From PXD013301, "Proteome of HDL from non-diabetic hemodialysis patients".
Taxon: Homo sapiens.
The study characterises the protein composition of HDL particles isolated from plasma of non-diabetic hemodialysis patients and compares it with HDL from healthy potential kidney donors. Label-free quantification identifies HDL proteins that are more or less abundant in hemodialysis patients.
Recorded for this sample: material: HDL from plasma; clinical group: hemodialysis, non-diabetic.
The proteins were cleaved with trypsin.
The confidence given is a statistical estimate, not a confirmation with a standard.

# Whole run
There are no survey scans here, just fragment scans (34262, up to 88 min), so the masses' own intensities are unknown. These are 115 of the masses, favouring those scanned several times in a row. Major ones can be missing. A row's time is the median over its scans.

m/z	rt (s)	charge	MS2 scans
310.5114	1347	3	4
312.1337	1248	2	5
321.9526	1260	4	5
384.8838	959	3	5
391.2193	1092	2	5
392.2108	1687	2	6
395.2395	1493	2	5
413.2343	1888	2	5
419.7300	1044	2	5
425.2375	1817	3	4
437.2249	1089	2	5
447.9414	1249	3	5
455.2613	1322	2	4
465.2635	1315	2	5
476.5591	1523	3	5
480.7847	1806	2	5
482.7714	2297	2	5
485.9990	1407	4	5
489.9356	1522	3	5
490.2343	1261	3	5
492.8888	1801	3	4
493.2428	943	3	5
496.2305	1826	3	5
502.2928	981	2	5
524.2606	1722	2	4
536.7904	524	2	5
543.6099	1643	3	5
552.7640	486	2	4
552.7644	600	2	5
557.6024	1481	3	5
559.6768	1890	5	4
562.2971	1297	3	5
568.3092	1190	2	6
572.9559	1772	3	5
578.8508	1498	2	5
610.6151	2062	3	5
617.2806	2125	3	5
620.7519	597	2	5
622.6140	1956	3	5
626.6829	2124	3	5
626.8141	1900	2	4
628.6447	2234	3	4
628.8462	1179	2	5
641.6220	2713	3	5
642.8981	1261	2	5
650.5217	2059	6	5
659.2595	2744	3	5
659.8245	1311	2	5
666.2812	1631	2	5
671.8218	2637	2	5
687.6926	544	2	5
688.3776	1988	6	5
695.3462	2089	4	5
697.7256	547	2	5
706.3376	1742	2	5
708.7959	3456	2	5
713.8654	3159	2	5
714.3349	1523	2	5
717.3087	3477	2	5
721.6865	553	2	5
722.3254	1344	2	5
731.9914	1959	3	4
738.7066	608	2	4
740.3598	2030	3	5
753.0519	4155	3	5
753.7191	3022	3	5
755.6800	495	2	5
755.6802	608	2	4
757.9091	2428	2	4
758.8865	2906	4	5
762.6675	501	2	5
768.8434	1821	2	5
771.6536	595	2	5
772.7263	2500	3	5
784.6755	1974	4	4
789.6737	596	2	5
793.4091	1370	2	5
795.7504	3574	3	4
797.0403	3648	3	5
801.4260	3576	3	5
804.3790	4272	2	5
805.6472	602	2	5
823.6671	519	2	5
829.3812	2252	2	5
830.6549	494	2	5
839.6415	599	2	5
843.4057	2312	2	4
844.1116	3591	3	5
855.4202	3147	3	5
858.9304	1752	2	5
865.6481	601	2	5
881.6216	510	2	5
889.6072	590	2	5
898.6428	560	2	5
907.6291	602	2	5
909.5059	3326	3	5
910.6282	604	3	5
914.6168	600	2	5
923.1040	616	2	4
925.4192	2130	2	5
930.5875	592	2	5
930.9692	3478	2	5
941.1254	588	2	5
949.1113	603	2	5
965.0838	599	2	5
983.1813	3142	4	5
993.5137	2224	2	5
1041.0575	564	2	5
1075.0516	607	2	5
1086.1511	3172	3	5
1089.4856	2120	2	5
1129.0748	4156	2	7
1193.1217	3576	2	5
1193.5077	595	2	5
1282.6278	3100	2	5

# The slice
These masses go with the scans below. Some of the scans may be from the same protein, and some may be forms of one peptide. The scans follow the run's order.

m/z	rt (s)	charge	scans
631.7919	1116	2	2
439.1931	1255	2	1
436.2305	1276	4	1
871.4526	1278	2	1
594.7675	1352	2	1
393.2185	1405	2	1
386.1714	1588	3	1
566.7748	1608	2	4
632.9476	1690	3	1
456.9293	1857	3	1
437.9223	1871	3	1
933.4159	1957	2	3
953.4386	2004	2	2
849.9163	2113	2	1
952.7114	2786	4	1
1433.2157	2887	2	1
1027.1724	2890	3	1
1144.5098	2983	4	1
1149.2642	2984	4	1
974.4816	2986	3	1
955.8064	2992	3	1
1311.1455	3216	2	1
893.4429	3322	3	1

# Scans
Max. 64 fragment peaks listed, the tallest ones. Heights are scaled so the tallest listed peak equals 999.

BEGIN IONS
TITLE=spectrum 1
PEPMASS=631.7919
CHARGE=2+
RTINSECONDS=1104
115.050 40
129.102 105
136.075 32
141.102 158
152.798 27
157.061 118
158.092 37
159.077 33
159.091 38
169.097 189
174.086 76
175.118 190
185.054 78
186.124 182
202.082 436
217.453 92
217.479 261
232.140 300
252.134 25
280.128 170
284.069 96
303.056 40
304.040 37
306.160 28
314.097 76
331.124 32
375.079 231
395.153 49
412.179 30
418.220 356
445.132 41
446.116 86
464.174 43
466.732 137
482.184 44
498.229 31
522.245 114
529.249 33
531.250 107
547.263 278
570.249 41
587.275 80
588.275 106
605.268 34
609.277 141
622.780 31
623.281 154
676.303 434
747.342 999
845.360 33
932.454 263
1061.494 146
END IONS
Matched peaks:
| m/z | ion |
|---|---|
| 158.09 | y_1-NH3 |
| 159.09 | imm. W |
| 174.09 | a_2 |
| 175.12 | y_1 |
| 185.05 | b_2-NH3 |
| 202.08 | b_2 |
| 232.14 | y_2 |
| 314.10 | b_3-NH3 |
| 331.12 | b_3 |
| 418.22 | y_3 |
| 466.73 | y_7²⁺ |
| 498.23 | b_4-H2O |
| 522.25 | y_8-H2O²⁺ |
| 529.25 | y_4-H2O |
| 531.25 | y_8²⁺ |
| 547.26 | y_4 |
| 570.25 | b_5-NH3 |
| 587.28 | b_5 |
| 588.28 | y_9²⁺ |
| 622.78 | precursor-H2O²⁺ |
| 623.28 | precursor-NH3²⁺ |
| 676.30 | y_5 |
| 747.34 | y_6 |
| 845.36 | b_7 |
| 932.45 | y_7 |
| 1061.49 | y_8 |
Sequence: SNEK(cam)AEEWGR (confidence 90%)

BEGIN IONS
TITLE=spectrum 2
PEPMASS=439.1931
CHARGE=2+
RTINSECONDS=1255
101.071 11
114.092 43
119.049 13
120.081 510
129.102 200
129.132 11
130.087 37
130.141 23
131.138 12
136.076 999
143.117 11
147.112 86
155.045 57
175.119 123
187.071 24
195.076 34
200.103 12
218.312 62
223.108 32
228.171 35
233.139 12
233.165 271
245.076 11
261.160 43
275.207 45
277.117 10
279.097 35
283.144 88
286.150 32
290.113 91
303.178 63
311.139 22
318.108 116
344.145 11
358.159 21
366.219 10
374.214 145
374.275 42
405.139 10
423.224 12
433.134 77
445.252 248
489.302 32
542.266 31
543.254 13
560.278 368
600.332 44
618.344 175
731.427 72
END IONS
Matched peaks:
| m/z | ion |
|---|---|
| 101.07 | imm. Q |
| 136.08 | imm. Y |
| 155.05 | b_2 |
| 175.12 | y_1 |
| 187.07 | int. DA |
| 200.10 | int. AQ |
| 279.10 | int. YD |
| 286.15 | y_2-NH3 |
| 290.11 | a_3 |
| 303.18 | y_2 |
| 318.11 | b_3 |
| 374.21 | y_3 |
| 405.14 | a_4 |
| 433.13 | b_4 |
| 445.25 | y_4 |
| 542.27 | y_5-H2O |
| 543.25 | y_5-NH3 |
| 560.28 | y_5 |
Sequence: GN(-nh3)YDAAQR (confidence 75%) or other (confidence 25%)

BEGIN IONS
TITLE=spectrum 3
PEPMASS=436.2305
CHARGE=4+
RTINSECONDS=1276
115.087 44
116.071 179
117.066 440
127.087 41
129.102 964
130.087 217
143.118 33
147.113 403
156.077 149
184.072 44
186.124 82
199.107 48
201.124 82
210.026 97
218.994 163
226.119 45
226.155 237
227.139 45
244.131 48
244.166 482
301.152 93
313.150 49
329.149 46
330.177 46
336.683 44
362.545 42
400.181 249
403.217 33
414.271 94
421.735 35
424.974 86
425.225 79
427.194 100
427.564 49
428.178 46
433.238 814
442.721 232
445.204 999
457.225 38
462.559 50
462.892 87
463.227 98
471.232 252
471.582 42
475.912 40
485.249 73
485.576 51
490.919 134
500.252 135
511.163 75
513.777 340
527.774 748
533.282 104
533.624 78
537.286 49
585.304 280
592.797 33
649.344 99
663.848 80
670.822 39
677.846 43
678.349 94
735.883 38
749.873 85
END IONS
Matched peaks:
| m/z | ion |
|---|---|
| 117.07 | a_1 |
| 129.10 | y_1-H2O |
| 130.09 | y_1-NH3 |
| 147.11 | y_1 |
| 184.07 | b_2-H2O |
| 186.12 | int. GK |
| 226.16 | y_2-H2O |
| 227.14 | y_2-NH3 |
| 244.13 | int. KD |
| 244.17 | y_2 |
| 301.15 | int. GKD |
| 313.15 | b_3-NH3 |
| 329.15 | b_6²⁺ |
| 330.18 | b_3 |
| 362.55 | y_9³⁺ |
| 414.27 | y_4 |
| 427.19 | b_4-H2O |
| 428.18 | b_4-NH3 |
| 433.24 | y_11³⁺ |
| 445.20 | b_4 |
| 462.56 | b_12³⁺ |
| 471.58 | y_12³⁺ |
| 500.25 | b_13³⁺ |
| 533.28 | y_14³⁺ |
| 749.87 | b_13²⁺ |
Sequence: (cam)-SGKDPDRFRPDGLPK (confidence 70%) or other (confidence 30%)

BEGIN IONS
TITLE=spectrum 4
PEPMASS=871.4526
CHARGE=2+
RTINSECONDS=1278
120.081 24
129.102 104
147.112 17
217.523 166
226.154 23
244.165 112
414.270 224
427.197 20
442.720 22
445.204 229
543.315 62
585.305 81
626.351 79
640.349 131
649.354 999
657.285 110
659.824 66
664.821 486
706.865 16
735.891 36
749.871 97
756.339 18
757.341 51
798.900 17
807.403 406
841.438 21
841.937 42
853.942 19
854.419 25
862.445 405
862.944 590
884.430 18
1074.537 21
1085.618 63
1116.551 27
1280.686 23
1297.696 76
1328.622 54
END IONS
Matched peaks:
| m/z | ion |
|---|---|
| 120.08 | imm. F |
| 129.10 | y_1-H2O |
| 147.11 | y_1 |
| 226.15 | y_2-H2O |
| 244.17 | y_2 |
| 414.27 | y_4 |
| 427.20 | b_4-H2O |
| 445.20 | b_4 |
| 543.32 | y_9²⁺ |
| 626.35 | y_6 |
| 640.35 | y_11-H2O²⁺ |
| 649.35 | y_11²⁺ |
| 657.29 | b_6 |
| 664.82 | b_11²⁺ |
| 706.87 | y_12²⁺ |
| 749.87 | b_13²⁺ |
| 862.45 | precursor-H2O²⁺ |
| 862.94 | precursor-NH3²⁺ |
| 1085.62 | y_9 |
| 1116.55 | b_9 |
| 1297.70 | y_11 |
| 1328.62 | b_11 |
Sequence: (cam)-SGKDPDRFRPDGLPK (confidence 45%) or SGK(cam)DPDRFRPDGLPK (confidence 25%) or other (confidence 30%)
These differ only in where the modification sits.

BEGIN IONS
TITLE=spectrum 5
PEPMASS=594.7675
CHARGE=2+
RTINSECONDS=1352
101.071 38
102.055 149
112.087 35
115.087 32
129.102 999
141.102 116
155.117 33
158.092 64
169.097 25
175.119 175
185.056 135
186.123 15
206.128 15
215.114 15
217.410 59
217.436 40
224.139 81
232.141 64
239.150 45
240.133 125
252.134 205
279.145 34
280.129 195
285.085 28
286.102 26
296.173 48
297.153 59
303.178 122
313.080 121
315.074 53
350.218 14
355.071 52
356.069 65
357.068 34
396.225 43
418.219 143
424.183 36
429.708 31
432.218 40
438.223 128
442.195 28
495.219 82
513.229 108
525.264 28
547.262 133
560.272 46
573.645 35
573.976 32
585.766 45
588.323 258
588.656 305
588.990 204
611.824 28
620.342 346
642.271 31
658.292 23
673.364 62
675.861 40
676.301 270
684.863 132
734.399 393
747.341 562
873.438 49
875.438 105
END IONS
Against scan 1, the neutral mass is about 74.05 Da lighter. Shared peaks include scan 1's y_1, y_2, y_3, y_4, y_5 and y_6. Shifted by that mass: that scan's b_5 to 513.23.
Matched peaks:
| m/z | ion |
|---|---|
| 102.06 | imm. E |
| 112.09 | imm. R-NH3 |
| 158.09 | y_1-NH3 |
| 175.12 | y_1 |
| 185.06 | b_2 |
| 215.11 | y_2-NH3 |
| 232.14 | y_2 |
| 286.10 | a_3 |
| 418.22 | y_3 |
| 424.18 | b_4-H2O |
| 429.71 | y_7-NH3²⁺ |
| 438.22 | y_7²⁺ |
| 442.20 | b_4 |
| 495.22 | b_5-H2O |
| 513.23 | b_5 |
| 547.26 | y_4 |
| 585.77 | precursor-H2O²⁺ |
| 642.27 | b_6 |
| 658.29 | y_5-H2O |
| 676.30 | y_5 |
| 747.34 | y_6 |
| 875.44 | y_7 |
Sequence: SN(-nh3)EKAEEWGR (confidence 75%) or other (confidence 25%)

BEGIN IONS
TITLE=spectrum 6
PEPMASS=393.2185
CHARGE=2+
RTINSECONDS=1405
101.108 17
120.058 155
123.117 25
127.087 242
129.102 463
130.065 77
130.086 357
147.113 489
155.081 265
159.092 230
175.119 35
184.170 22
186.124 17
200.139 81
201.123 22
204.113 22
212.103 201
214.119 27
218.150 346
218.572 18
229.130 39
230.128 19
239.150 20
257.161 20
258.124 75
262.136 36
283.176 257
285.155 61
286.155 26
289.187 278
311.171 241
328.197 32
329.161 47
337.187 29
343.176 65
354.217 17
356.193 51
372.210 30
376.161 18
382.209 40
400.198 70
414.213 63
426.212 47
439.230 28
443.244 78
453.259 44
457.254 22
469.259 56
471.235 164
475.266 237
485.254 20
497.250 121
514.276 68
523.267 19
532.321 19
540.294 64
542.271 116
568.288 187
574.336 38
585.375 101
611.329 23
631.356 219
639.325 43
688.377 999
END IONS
Matched peaks:
| m/z | ion |
|---|---|
| 101.11 | imm. K |
| 127.09 | a_2 |
| 129.10 | y_1-H2O |
| 130.09 | y_1-NH3 |
| 147.11 | y_1 |
| 155.08 | b_2 |
| 159.09 | imm. W |
| 200.14 | y_2-H2O |
| 201.12 | y_2-NH3 |
| 212.10 | b_3 |
| 214.12 | int. GGV |
| 218.15 | y_2 |
| 230.13 | int. WA-CO |
| 258.12 | int. WA |
| 283.18 | a_4 |
| 286.16 | int. VW |
| 289.19 | y_3 |
| 311.17 | b_4 |
| 329.16 | int. WAA |
| 343.18 | int. GVW |
| 400.20 | int. GGVW |
| 414.21 | int. GVWA |
| 457.25 | y_4-H2O |
| 469.26 | a_5 |
| 475.27 | y_4 |
| 497.25 | b_5 |
| 540.29 | a_6 |
| 568.29 | b_6 |
| 574.34 | y_5 |
| 611.33 | a_7 |
| 631.36 | y_6 |
| 639.33 | b_7 |
| 688.38 | y_7 |
Sequence: PGGVWAAK (confidence 99%)

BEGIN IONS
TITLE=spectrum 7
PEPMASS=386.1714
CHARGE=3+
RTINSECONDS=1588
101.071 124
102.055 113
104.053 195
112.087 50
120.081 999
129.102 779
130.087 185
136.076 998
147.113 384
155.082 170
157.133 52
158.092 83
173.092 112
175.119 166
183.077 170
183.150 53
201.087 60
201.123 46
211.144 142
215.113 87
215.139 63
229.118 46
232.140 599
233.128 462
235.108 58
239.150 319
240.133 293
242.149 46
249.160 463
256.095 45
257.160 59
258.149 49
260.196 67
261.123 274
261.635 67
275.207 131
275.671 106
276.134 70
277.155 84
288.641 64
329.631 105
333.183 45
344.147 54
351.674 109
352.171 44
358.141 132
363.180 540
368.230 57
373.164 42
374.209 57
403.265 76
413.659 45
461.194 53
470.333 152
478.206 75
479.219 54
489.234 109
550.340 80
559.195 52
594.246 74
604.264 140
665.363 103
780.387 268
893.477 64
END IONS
Matched peaks:
| m/z | ion |
|---|---|
| 101.07 | imm. Q |
| 102.06 | a_1 |
| 104.05 | imm. M |
| 112.09 | imm. R-NH3 |
| 158.09 | y_1-NH3 |
| 173.09 | a_2 |
| 175.12 | y_1 |
| 183.08 | b_2-H2O |
| 201.09 | b_2 |
| 215.11 | y_2-NH3 |
| 232.14 | y_2 |
| 329.63 | y_6²⁺ |
| 358.14 | y_7²⁺ |
| 363.18 | y_3 |
| 413.66 | y_8-NH3²⁺ |
Sequence: EALQGVGDMGR plus an aluminium ion in place of three protons (+23.958 Da), site not determined (confidence 90%)

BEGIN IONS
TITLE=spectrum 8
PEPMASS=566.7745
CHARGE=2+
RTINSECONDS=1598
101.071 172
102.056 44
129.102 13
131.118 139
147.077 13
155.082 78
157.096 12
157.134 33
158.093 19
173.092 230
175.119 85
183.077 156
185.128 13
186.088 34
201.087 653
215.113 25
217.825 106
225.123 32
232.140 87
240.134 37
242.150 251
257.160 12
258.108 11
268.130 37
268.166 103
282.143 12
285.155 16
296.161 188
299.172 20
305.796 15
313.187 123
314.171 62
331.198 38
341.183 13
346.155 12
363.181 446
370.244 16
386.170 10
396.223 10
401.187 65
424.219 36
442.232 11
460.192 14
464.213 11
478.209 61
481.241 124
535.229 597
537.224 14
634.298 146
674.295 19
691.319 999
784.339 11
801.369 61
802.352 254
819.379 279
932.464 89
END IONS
Relative to scan 7, this peptide measures about 23.96 Da lighter. Shared peaks include that scan's b_2, y_1, y_2 and y_3.
Matched peaks:
| m/z | ion |
|---|---|
| 101.07 | imm. Q |
| 102.06 | a_1 |
| 129.10 | int. GV-CO |
| 157.10 | int. GV |
| 157.13 | int. AL-CO |
| 158.09 | y_1-NH3 |
| 173.09 | a_2 |
| 175.12 | y_1 |
| 183.08 | b_2-H2O |
| 185.13 | int. AL |
| 186.09 | int. QG |
| 201.09 | b_2 |
| 215.11 | y_2-NH3 |
| 232.14 | y_2 |
| 242.15 | int. LQ |
| 285.16 | int. QGV |
| 296.16 | b_3-H2O |
| 299.17 | int. LQG |
| 313.19 | int. ALQ |
| 314.17 | b_3 |
| 346.16 | y_3-NH3 |
| 363.18 | y_3 |
| 401.19 | y_8-H2O²⁺ |
| 424.22 | b_4-H2O |
| 442.23 | b_4 |
| 460.19 | y_4-H2O |
| 478.21 | y_4 |
| 481.24 | b_5-H2O |
| 535.23 | y_5 |
| 634.30 | y_6 |
| 674.30 | y_7-NH3 |
| 691.32 | y_7 |
| 801.37 | y_8-H2O |
| 802.35 | y_8-NH3 |
| 819.38 | y_8 |
| 932.46 | y_9 |
Sequence: EALQGVGDMGR (confidence 99%)

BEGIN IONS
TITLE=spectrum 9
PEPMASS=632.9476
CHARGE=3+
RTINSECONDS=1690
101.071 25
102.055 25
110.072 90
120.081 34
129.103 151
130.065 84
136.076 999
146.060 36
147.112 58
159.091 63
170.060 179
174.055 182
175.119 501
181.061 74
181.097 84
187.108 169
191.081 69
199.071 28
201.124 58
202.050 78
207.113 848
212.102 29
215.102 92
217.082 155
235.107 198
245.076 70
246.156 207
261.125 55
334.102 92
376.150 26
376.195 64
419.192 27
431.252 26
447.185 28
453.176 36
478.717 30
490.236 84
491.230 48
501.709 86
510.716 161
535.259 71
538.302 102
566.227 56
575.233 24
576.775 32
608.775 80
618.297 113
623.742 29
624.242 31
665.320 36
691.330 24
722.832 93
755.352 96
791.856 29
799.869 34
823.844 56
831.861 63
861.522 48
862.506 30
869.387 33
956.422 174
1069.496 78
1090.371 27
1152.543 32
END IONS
Matched peaks:
| m/z | ion |
|---|---|
| 101.07 | imm. Q |
| 110.07 | imm. H |
| 136.08 | imm. Y |
| 159.09 | imm. W |
| 175.12 | y_1 |
| 201.12 | int. IS |
| 207.11 | a_2 |
| 235.11 | b_2 |
| 261.13 | int. IM(ox) |
| 334.10 | int. W(diox)D |
| 376.15 | int. DIM(ox) |
| 376.20 | y_3 |
| 447.19 | int. W(diox)DI |
| 453.18 | b_3 |
| 478.72 | y_8²⁺ |
| 490.24 | y_4 |
| 535.26 | y_9²⁺ |
| 576.78 | y_10-CH4SO²⁺ |
| 608.78 | y_10²⁺ |
| 618.30 | y_5 |
| 665.32 | y_11²⁺ |
| 722.83 | y_12²⁺ |
| 755.35 | y_6 |
| 799.87 | y_13-CH4SO²⁺ |
| 831.86 | y_13²⁺ |
| 869.39 | y_7 |
| 956.42 | y_8 |
| 1069.50 | y_9 |
| 1152.54 | y_10-CH4SO |
Sequence: AYW(diox)DIM(ox)ISNHQNSNR (confidence 90%)

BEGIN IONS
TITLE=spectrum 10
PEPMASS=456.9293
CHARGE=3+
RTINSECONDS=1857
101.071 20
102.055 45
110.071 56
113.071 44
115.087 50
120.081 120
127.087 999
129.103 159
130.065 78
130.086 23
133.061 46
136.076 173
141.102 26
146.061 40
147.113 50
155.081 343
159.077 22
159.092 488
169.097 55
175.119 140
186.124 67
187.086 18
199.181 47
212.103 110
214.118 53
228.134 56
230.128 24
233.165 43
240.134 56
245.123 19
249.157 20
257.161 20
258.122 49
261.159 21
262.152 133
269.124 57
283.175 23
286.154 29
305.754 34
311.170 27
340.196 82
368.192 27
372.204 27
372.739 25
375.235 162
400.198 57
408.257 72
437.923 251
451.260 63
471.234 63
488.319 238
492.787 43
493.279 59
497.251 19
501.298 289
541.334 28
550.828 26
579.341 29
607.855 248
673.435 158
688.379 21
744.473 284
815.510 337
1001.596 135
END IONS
Matched peaks:
| m/z | ion |
|---|---|
| 127.09 | a_2 |
| 155.08 | b_2 |
| 159.09 | imm. W |
| 175.12 | y_1 |
| 212.10 | b_3 |
| 214.12 | int. GGV |
| 230.13 | int. WA-CO |
| 245.12 | y_2-NH3 |
| 257.16 | int. AK(cam) |
| 258.12 | int. WA |
| 262.15 | y_2 |
| 269.12 | b_4 |
| 286.15 | int. VW |
| 311.17 | int. PGGV |
| 340.20 | a_5 |
| 368.19 | b_5 |
| 372.74 | y_6²⁺ |
| 375.24 | y_3 |
| 400.20 | int. GGVW |
| 408.26 | y_7²⁺ |
| 437.92 | y_12³⁺ |
| 488.32 | y_4 |
| 492.79 | y_8-NH3²⁺ |
| 497.25 | int. PGGVW |
| 501.30 | y_8²⁺ |
| 550.83 | y_9²⁺ |
| 579.34 | y_10²⁺ |
| 607.86 | y_11²⁺ |
| 673.44 | y_5 |
| 744.47 | y_6 |
| 815.51 | y_7 |
| 1001.60 | y_8 |
Sequence: GPGGVWAAK(cam)LISR (confidence 90%)

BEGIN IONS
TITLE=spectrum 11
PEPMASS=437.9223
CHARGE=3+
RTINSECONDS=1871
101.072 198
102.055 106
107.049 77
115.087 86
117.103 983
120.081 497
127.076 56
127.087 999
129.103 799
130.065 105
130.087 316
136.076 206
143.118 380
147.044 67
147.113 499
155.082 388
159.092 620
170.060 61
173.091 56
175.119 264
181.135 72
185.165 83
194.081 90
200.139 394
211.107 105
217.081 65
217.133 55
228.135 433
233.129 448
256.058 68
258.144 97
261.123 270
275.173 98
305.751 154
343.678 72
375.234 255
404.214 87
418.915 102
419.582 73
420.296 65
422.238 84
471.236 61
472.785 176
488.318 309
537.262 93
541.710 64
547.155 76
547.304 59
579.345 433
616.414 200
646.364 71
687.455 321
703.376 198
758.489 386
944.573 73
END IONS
Compared with scan 10, the neutral mass is about 57.02 Da lighter. Recurring here: scan 10's b_2, y_1, y_3 and y_4. Shifted by that mass, divided by the ion's charge: scan 10's y_5 to 616.41, y_6 to 687.46, y_7 to 758.49, y_8 to 944.57, y_8²⁺ to 472.79.
Matched peaks:
| m/z | ion |
|---|---|
| 127.09 | a_2 |
| 155.08 | b_2 |
| 159.09 | imm. W |
| 175.12 | y_1 |
| 375.23 | y_3 |
| 404.21 | b_9-NH3²⁺ |
| 418.92 | y_12³⁺ |
| 472.79 | y_8²⁺ |
| 488.32 | y_4 |
| 579.35 | y_11²⁺ |
| 616.41 | y_5 |
| 687.46 | y_6 |
| 758.49 | y_7 |
| 944.57 | y_8 |
Sequence: GPGGVWAAKLISR (confidence 99%)

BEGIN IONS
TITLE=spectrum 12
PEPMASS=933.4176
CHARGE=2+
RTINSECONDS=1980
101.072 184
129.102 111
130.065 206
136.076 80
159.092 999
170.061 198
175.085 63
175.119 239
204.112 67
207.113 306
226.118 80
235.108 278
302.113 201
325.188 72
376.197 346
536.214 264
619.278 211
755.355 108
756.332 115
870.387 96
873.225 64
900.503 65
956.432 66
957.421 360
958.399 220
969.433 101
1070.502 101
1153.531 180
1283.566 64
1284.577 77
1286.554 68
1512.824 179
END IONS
Compared with scan 9, this peptide measures about 31.00 Da lighter. Recurring here: scan 9's b_2, y_1 and y_3.
Matched peaks:
| m/z | ion |
|---|---|
| 101.07 | imm. Q |
| 136.08 | imm. Y |
| 159.09 | imm. W |
| 175.12 | y_1 |
| 207.11 | a_2 |
| 235.11 | b_2 |
| 302.11 | int. WD |
| 376.20 | y_3 |
| 536.21 | b_4 |
| 619.28 | y_5 |
| 756.33 | y_6 |
| 870.39 | y_7 |
| 957.42 | y_8 |
| 1070.50 | y_9 |
| 1153.53 | y_10-CH4SO |
Sequence: AYWDIM(ox)ISNHQN(deam)SNR (confidence 80%) or AYWDIM(ox)ISNHQNSN(deam)R (confidence 5%) or AYWDIM(ox)ISN(deam)HQNSNR (confidence 5%) or AYWDIM(ox)ISNHQ(deam)NSNR (confidence 5%)
These differ only in where the modification sits.

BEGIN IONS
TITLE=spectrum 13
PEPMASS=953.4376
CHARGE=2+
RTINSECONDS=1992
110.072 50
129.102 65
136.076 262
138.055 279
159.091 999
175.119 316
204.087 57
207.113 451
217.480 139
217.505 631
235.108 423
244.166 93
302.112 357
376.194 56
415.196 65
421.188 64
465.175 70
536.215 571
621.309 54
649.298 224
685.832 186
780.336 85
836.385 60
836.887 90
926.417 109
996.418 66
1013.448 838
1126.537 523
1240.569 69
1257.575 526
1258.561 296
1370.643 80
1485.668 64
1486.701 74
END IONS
Against scan 9, the neutral mass is about 9.04 Da heavier. Shared peaks include that scan's b_2, y_1 and y_3. Moved by the same mass, divided by the ion's charge: scan 9's y_13²⁺ to 836.39.
Matched peaks:
| m/z | ion |
|---|---|
| 110.07 | imm. H |
| 136.08 | imm. Y |
| 159.09 | imm. W |
| 175.12 | y_1 |
| 207.11 | a_2 |
| 235.11 | b_2 |
| 302.11 | int. WD |
| 376.19 | y_3 |
| 415.20 | int. WDI |
| 421.19 | b_3 |
| 465.18 | int. YWD |
| 536.22 | b_4 |
| 649.30 | b_5 |
| 685.83 | y_11²⁺ |
| 780.34 | b_6 |
| 836.39 | y_13²⁺ |
| 836.89 | y_13²⁺ 13C |
| 926.42 | y_7 |
| 996.42 | y_8-NH3 |
| 1013.45 | y_8 |
| 1126.54 | y_9 |
| 1257.58 | y_10 |
| 1370.64 | y_11 |
| 1485.67 | y_12 |
Sequence: AYWDIMISNH(cam)QNSNR (confidence 70%) or other (confidence 30%)

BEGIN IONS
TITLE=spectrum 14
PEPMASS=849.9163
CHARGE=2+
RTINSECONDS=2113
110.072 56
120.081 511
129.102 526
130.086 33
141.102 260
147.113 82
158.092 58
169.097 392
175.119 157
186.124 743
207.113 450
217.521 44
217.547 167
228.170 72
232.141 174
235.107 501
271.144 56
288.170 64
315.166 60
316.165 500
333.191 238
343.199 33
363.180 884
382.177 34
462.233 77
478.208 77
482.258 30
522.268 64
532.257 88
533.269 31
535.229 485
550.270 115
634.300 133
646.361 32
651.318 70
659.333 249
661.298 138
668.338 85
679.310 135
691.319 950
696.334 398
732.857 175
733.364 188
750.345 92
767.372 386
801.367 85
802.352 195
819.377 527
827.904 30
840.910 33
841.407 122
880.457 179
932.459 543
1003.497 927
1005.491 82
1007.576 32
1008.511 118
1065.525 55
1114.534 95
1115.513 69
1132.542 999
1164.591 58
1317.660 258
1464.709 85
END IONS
Compared with scan 8, the neutral mass is about 566.28 Da heavier. The peaks in common include that scan's y_2, y_3, y_4, y_5, y_6, y_7, y_8 and y_9. Moved by the same mass: that scan's b_2 to 767.37 (b_6 here), b_3 to 880.46 (b_7 here), b_4 to 1008.51 (b_8 here).
Matched peaks:
| m/z | ion |
|---|---|
| 120.08 | imm. F |
| 158.09 | y_1-NH3 |
| 175.12 | y_1 |
| 207.11 | a_2 |
| 232.14 | y_2 |
| 235.11 | b_2 |
| 315.17 | int. K(cam)E |
| 333.19 | int. FK(cam) |
| 363.18 | y_3 |
| 382.18 | b_3 |
| 462.23 | int. FK(cam)E |
| 478.21 | y_4 |
| 533.27 | b_9²⁺ |
| 535.23 | y_5 |
| 550.27 | b_4-NH3 |
| 634.30 | y_6 |
| 659.33 | y_12²⁺ |
| 668.34 | a_5 |
| 679.31 | b_5-NH3 |
| 691.32 | y_7 |
| 696.33 | b_5 |
| 732.86 | y_13²⁺ |
| 733.36 | y_13²⁺ 13C |
| 750.35 | b_6-NH3 |
| 767.37 | b_6 |
| 801.37 | y_8-H2O |
| 802.35 | y_8-NH3 |
| 819.38 | y_8 |
| 840.91 | precursor-H2O²⁺ |
| 841.41 | precursor-NH3²⁺ |
| 880.46 | b_7 |
| 932.46 | y_9 |
| 1003.50 | y_10 |
| 1008.51 | b_8 |
| 1065.53 | b_9 |
| 1114.53 | y_11-H2O |
| 1115.51 | y_11-NH3 |
| 1132.54 | y_11 |
| 1164.59 | b_10 |
| 1317.66 | y_12 |
| 1464.71 | y_13 |
Sequence: SFFK(cam)EALQGVGDMGR (confidence 90%)

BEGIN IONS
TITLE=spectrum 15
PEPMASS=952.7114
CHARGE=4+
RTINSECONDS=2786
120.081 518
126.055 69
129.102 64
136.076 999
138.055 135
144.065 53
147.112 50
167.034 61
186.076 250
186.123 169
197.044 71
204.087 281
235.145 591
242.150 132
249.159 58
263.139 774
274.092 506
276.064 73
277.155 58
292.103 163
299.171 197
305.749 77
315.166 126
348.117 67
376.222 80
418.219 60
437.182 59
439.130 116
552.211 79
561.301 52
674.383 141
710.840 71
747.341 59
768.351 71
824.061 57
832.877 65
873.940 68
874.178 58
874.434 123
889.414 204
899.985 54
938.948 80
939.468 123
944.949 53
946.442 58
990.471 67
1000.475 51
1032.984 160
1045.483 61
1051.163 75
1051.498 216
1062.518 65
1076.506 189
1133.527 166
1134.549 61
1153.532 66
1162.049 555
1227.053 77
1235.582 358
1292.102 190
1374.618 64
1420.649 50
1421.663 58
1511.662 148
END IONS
Matched peaks:
| m/z | ion |
|---|---|
| 120.08 | imm. F |
| 136.08 | imm. Y |
| 235.15 | a_2 |
| 242.15 | int. LQ |
| 249.16 | int. YL-CO |
| 263.14 | b_2 |
| 276.06 | int. DC(cam) |
| 277.16 | int. YL |
| 299.17 | int. LQG |
| 376.22 | b_3 |
| 418.22 | y_3 |
| 437.18 | int. C(cam)YL |
| 439.13 | int. DC(cam)Y |
| 552.21 | int. IDC(cam)Y |
| 561.30 | b_5 |
| 674.38 | b_6 |
| 710.84 | y_12²⁺ |
| 747.34 | y_6 |
| 768.35 | y_13²⁺ |
| 824.06 | y_22³⁺ |
| 832.88 | y_14²⁺ |
| 889.41 | y_15²⁺ |
| 938.95 | y_16²⁺ |
| 1032.98 | y_18²⁺ |
| 1045.48 | y_27³⁺ |
| 1062.52 | b_9 |
| 1076.51 | y_19²⁺ |
| 1133.53 | y_20²⁺ |
| 1153.53 | y_21-NH3²⁺ |
| 1162.05 | y_21²⁺ |
| 1227.05 | y_22-NH3²⁺ |
| 1235.58 | y_22²⁺ |
| 1292.10 | y_23²⁺ |
Sequence: VYLQGLIDC(cam)YLFGNSSTVLEDSKSNEKAEEWGR (confidence 99%)

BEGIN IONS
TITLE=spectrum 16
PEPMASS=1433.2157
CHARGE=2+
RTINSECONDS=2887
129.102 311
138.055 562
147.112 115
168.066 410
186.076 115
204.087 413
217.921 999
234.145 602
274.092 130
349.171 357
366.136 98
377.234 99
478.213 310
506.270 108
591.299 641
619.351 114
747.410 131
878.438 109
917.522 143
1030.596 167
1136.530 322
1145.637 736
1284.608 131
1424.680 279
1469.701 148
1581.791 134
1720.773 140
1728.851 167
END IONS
Matched peaks:
| m/z | ion |
|---|---|
| 129.10 | y_1-H2O |
| 147.11 | y_1 |
| 234.15 | y_2 |
| 349.17 | y_3 |
| 478.21 | y_4 |
| 506.27 | b_4 |
| 591.30 | y_5 |
| 619.35 | b_5 |
| 747.41 | b_6 |
| 878.44 | y_8 |
| 917.52 | b_8 |
| 1030.60 | b_9 |
| 1136.53 | y_11 |
| 1145.64 | b_10 |
| 1581.79 | b_13 |
| 1728.85 | b_14 |
Sequence: SRVYLQGLIDC(cam)YLFGNSSTVLEDSK selected as M+1 (confidence 95%)

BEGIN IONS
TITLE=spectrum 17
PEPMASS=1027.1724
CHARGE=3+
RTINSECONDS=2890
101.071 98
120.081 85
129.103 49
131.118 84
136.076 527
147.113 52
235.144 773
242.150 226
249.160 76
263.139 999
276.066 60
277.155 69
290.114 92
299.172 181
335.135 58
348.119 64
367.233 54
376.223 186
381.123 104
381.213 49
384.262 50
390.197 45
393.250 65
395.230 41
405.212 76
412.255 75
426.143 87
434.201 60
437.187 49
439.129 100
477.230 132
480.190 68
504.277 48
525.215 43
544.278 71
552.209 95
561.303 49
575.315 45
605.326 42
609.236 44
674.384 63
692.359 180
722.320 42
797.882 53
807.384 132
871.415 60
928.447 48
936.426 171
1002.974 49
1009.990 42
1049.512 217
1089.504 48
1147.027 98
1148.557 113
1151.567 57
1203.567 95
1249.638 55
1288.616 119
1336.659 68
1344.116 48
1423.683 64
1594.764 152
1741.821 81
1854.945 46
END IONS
Compared with scan 15, this peptide measures about 728.32 Da lighter. Shared peaks include scan 15's b_2, b_3, b_5 and b_6. Moved by the same mass, divided by the ion's charge: scan 15's y_21²⁺ to 797.88 (y_15²⁺ here), y_22²⁺ to 871.42 (y_16²⁺ here).
Matched peaks:
| m/z | ion |
|---|---|
| 101.07 | imm. Q |
| 120.08 | imm. F |
| 129.10 | y_1-H2O |
| 136.08 | imm. Y |
| 147.11 | y_1 |
| 235.14 | a_2 |
| 242.15 | int. LQ |
| 249.16 | int. YL-CO |
| 263.14 | b_2 |
| 276.07 | int. DC(cam) |
| 277.16 | int. YL |
| 299.17 | int. LQG |
| 376.22 | b_3 |
| 390.20 | y_3 |
| 405.21 | int. YLQ |
| 412.26 | int. LQGL |
| 437.19 | int. C(cam)YL |
| 439.13 | int. DC(cam)Y |
| 477.23 | y_4 |
| 504.28 | b_4 |
| 544.28 | b_5-NH3 |
| 552.21 | int. IDC(cam)Y |
| 561.30 | b_5 |
| 605.33 | y_5 |
| 674.38 | b_6 |
| 692.36 | y_6 |
| 797.88 | y_15²⁺ |
| 807.38 | y_7 |
| 871.42 | y_16²⁺ |
| 936.43 | y_8 |
| 1049.51 | y_9 |
| 1089.50 | y_19²⁺ |
| 1147.03 | y_20²⁺ |
| 1203.57 | y_21²⁺ |
| 1249.64 | y_11 |
| 1288.62 | y_23²⁺ |
| 1336.66 | y_12 |
| 1344.12 | y_24-NH3²⁺ |
| 1423.68 | y_13 |
| 1594.76 | y_15 |
| 1741.82 | y_16 |
Sequence: VYLQGLIDC(cam)YLFGNSSTVLEDSKSNEK (confidence 99%)

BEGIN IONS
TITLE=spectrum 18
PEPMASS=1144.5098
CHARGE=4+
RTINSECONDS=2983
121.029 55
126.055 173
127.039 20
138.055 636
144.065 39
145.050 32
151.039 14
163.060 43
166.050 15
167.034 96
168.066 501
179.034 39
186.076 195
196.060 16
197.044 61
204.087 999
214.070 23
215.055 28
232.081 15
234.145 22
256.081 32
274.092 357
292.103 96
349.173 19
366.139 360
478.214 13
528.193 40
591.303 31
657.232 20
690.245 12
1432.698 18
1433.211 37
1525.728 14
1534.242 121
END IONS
Matched peaks: none
Sequence: none found

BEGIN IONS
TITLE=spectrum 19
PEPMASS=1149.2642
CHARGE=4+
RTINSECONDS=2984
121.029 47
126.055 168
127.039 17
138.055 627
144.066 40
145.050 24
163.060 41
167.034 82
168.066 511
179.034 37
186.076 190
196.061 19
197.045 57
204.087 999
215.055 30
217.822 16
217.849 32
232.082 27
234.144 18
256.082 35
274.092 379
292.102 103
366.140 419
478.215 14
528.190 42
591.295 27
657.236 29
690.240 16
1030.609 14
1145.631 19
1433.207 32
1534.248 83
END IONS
Matched peaks: none
Sequence: unassigned

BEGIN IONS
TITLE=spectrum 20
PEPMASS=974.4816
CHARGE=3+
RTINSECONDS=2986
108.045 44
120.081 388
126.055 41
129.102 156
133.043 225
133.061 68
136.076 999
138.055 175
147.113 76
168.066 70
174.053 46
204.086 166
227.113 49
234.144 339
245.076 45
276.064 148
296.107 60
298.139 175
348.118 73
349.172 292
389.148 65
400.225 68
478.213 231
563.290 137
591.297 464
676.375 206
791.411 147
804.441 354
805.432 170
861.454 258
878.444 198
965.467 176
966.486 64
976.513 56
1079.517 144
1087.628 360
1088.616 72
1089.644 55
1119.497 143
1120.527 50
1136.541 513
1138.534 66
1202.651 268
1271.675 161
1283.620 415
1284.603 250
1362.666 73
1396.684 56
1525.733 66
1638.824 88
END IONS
Matched peaks:
| m/z | ion |
|---|---|
| 120.08 | imm. F |
| 129.10 | y_1-H2O |
| 133.04 | imm. C(cam) |
| 136.08 | imm. Y |
| 147.11 | y_1 |
| 234.14 | y_2 |
| 245.08 | int. ED |
| 276.06 | int. DC(cam) |
| 349.17 | y_3 |
| 389.15 | int. IDC(cam) |
| 400.23 | b_3 |
| 478.21 | y_4 |
| 563.29 | b_4 |
| 591.30 | y_5 |
| 676.38 | b_5 |
| 791.41 | y_7 |
| 804.44 | b_6 |
| 861.45 | b_7 |
| 878.44 | y_8 |
| 965.47 | y_9 |
| 1079.52 | y_10 |
| 1087.63 | b_9 |
| 1136.54 | y_11 |
| 1202.65 | b_10 |
| 1283.62 | y_12 |
| 1362.67 | b_11 |
| 1396.68 | y_13 |
| 1525.73 | b_12 |
| 1638.82 | b_13 |
Sequence: (cam)-SRVYLQGLIDC(cam)YLFGNSSTVLEDSK (confidence 60%) or other (confidence 40%)

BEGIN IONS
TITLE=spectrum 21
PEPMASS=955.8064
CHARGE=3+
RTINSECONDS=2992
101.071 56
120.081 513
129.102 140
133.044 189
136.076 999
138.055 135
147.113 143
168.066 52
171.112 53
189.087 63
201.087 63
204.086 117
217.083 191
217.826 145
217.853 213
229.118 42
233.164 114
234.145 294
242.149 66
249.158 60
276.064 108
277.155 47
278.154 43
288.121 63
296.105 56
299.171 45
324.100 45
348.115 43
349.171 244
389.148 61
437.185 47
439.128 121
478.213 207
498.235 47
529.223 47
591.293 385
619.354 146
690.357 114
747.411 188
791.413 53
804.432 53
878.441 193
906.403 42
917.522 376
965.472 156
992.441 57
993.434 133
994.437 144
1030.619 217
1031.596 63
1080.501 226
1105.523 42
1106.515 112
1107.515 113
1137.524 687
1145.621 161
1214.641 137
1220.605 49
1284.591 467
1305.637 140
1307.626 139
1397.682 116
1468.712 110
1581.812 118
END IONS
Matched peaks:
| m/z | ion |
|---|---|
| 101.07 | imm. Q |
| 120.08 | imm. F |
| 129.10 | y_1-H2O |
| 133.04 | imm. C(cam) |
| 136.08 | imm. Y |
| 147.11 | y_1 |
| 171.11 | int. GL |
| 189.09 | int. ST |
| 229.12 | int. ID |
| 234.15 | y_2 |
| 242.15 | int. LQ |
| 249.16 | int. YL-CO |
| 276.06 | int. DC(cam) |
| 277.16 | int. YL |
| 296.11 | int. C(cam)Y-CO |
| 299.17 | int. LQG |
| 324.10 | int. C(cam)Y |
| 349.17 | y_3 |
| 389.15 | int. IDC(cam) |
| 437.19 | int. C(cam)YL |
| 439.13 | int. DC(cam)Y |
| 478.21 | y_4 |
| 591.29 | y_5 |
| 619.35 | b_5 |
| 690.36 | y_6 |
| 747.41 | b_6 |
| 791.41 | y_7 |
| 804.43 | b_7 |
| 878.44 | y_8 |
| 917.52 | b_8 |
| 965.47 | y_9 |
| 1080.50 | y_10 |
| 1137.52 | y_11 |
| 1145.62 | b_10 |
| 1284.59 | y_12 |
| 1305.64 | b_11 |
| 1307.63 | b_23-H2O²⁺ |
| 1397.68 | y_13 |
| 1468.71 | b_12 |
| 1581.81 | b_13 |
Sequence: SRVYLQGLIDC(cam)YLFGN(deam)SSTVLEDSK (confidence 99%)

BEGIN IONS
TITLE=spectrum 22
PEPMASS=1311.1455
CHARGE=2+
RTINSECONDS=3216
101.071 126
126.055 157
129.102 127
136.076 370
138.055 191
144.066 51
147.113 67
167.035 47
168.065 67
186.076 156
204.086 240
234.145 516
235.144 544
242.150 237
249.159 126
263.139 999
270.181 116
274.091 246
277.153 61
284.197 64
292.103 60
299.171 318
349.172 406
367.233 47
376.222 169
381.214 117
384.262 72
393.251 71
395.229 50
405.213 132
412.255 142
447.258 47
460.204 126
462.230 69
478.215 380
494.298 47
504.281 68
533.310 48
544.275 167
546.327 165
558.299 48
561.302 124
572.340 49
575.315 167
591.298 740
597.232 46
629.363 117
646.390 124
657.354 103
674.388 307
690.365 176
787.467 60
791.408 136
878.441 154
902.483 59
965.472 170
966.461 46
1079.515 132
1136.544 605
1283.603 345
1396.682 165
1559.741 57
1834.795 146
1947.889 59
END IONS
Compared with scan 17, the neutral mass is about 458.22 Da lighter. Recurring here: scan 17's b_2, b_3, b_4, b_5, b_6 and y_1. Moved by the same mass: scan 17's y_6 to 234.15 (y_2 here), y_7 to 349.17 (y_3 here), y_8 to 478.22 (y_4 here), y_9 to 591.30 (y_5 here), y_11 to 791.41 (y_7 here).
Matched peaks:
| m/z | ion |
|---|---|
| 101.07 | imm. Q |
| 129.10 | y_1-H2O |
| 136.08 | imm. Y |
| 147.11 | y_1 |
| 234.15 | y_2 |
| 235.14 | a_2 |
| 242.15 | int. LQ |
| 249.16 | int. YL-CO |
| 263.14 | b_2 |
| 277.15 | int. YL |
| 284.20 | int. GLI |
| 299.17 | int. LQG |
| 349.17 | y_3 |
| 376.22 | b_3 |
| 405.21 | int. YLQ |
| 412.26 | int. LQGL |
| 460.20 | y_4-H2O |
| 462.23 | int. YLQG |
| 478.22 | y_4 |
| 504.28 | b_4 |
| 533.31 | a_5 |
| 544.28 | b_5-NH3 |
| 561.30 | b_5 |
| 591.30 | y_5 |
| 646.39 | a_6 |
| 657.35 | b_6-NH3 |
| 674.39 | b_6 |
| 690.37 | y_6 |
| 787.47 | b_7 |
| 791.41 | y_7 |
| 878.44 | y_8 |
| 902.48 | b_8 |
| 965.47 | y_9 |
| 1079.52 | y_10 |
| 1136.54 | y_11 |
| 1283.60 | y_12 |
| 1396.68 | y_13 |
| 1559.74 | y_14 |
| 1834.80 | y_16 |
| 1947.89 | y_17 |
Sequence: VYLQGLIDC(cam)YLFGNSSTVLEDSK (confidence 99%)

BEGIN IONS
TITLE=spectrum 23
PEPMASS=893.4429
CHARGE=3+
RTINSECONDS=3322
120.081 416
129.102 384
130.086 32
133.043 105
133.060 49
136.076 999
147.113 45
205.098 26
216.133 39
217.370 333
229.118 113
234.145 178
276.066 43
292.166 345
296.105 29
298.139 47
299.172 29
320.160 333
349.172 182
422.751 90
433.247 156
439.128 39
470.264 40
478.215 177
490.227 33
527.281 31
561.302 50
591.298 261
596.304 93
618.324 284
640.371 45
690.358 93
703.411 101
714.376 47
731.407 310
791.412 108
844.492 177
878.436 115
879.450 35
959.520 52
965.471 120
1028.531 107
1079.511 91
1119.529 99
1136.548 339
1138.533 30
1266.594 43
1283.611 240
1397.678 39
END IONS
Compared with scan 22, the neutral mass is about 57.03 Da heavier. Recurring here: that scan's y_5, y_6, y_7, y_8, y_9, y_10, y_11 and y_12. Shifted by that mass: that scan's b_2 to 320.16, b_3 to 433.25, b_4 to 561.30, b_5 to 618.32, b_6 to 731.41.
Matched peaks:
| m/z | ion |
|---|---|
| 120.08 | imm. F |
| 129.10 | a_1 |
| 130.09 | y_1-NH3 |
| 133.04 | imm. C(cam) |
| 136.08 | imm. Y |
| 147.11 | y_1 |
| 205.10 | int. FG |
| 216.13 | y_2-H2O |
| 229.12 | int. ID |
| 234.15 | y_2 |
| 276.07 | int. DC(cam) |
| 292.17 | a_2 |
| 299.17 | int. LQG |
| 320.16 | b_2 |
| 349.17 | y_3 |
| 433.25 | b_3 |
| 439.13 | int. DC(cam)Y |
| 478.22 | y_4 |
| 561.30 | b_4 |
| 591.30 | y_5 |
| 618.32 | b_5 |
| 690.36 | y_6 |
| 703.41 | a_6 |
| 714.38 | b_6-NH3 |
| 731.41 | b_6 |
| 791.41 | y_7 |
| 844.49 | b_7 |
| 878.44 | y_8 |
| 959.52 | b_8 |
| 965.47 | y_9 |
| 1079.51 | y_10 |
| 1136.55 | y_11 |
| 1266.59 | y_12-NH3 |
| 1283.61 | y_12 |
Sequence: (cam)-VYLQGLIDC(cam)YLFGNSSTVLEDSK (confidence 70%) or other (confidence 30%)

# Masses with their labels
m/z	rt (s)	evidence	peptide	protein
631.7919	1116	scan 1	SNEK(cam)AEEWGR	SAA4
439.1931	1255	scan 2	GN(-nh3)YDAAQR (uncertain)	SAA4, if the peptide is right
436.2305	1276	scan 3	(cam)-SGKDPDRFRPDGLPK (uncertain)	SAA4, if the peptide is right
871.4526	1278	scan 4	(cam)-SGKDPDRFRPDGLPK (only a guess)	SAA4, if the peptide is right
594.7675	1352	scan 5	SN(-nh3)EKAEEWGR (uncertain)	SAA4, if the peptide is right
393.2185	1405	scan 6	PGGVWAAK	SAA4
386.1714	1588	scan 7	EALQGVGDMGR with an aluminium ion in place of three protons (+23.958 Da) (unlocalised)	SAA4
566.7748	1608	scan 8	EALQGVGDMGR	SAA4
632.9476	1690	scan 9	AYW(diox)DIM(ox)ISNHQNSNR	SAA4
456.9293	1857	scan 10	GPGGVWAAK(cam)LISR	SAA4
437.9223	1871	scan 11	GPGGVWAAKLISR	SAA4
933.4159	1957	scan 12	AYWDIM(ox)ISNHQN(deam)SNR (site uncertain)	SAA4
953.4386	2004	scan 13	AYWDIMISNH(cam)QNSNR (uncertain)	SAA4, if the peptide is right
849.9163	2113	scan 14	SFFK(cam)EALQGVGDMGR	SAA4
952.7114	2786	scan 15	VYLQGLIDC(cam)YLFGNSSTVLEDSKSNEKAEEWGR	SAA4
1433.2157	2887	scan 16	SRVYLQGLIDC(cam)YLFGNSSTVLEDSK selected as M+1	SAA4
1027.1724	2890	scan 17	VYLQGLIDC(cam)YLFGNSSTVLEDSKSNEK	SAA4
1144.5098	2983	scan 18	not assigned	-
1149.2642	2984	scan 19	not assigned	-
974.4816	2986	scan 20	(cam)-SRVYLQGLIDC(cam)YLFGNSSTVLEDSK (uncertain)	SAA4, if the peptide is right
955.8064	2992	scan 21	SRVYLQGLIDC(cam)YLFGN(deam)SSTVLEDSK	SAA4
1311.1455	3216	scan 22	VYLQGLIDC(cam)YLFGNSSTVLEDSK	SAA4
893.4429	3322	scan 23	(cam)-VYLQGLIDC(cam)YLFGNSSTVLEDSK (uncertain)	SAA4, if the peptide is right

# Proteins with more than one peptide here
- Scans 1, 6, 7, 8, 9, 10, 11, 12, 14, 15, 16, 17, 21 and 22: 10 peptides of Serum amyloid A-4 protein (SAA4, P35542). These scans cover residues 23-52 and 66-113 of its 130 residues. Scans 2, 3, 4, 5, 13, 20 and 23 may belong here too.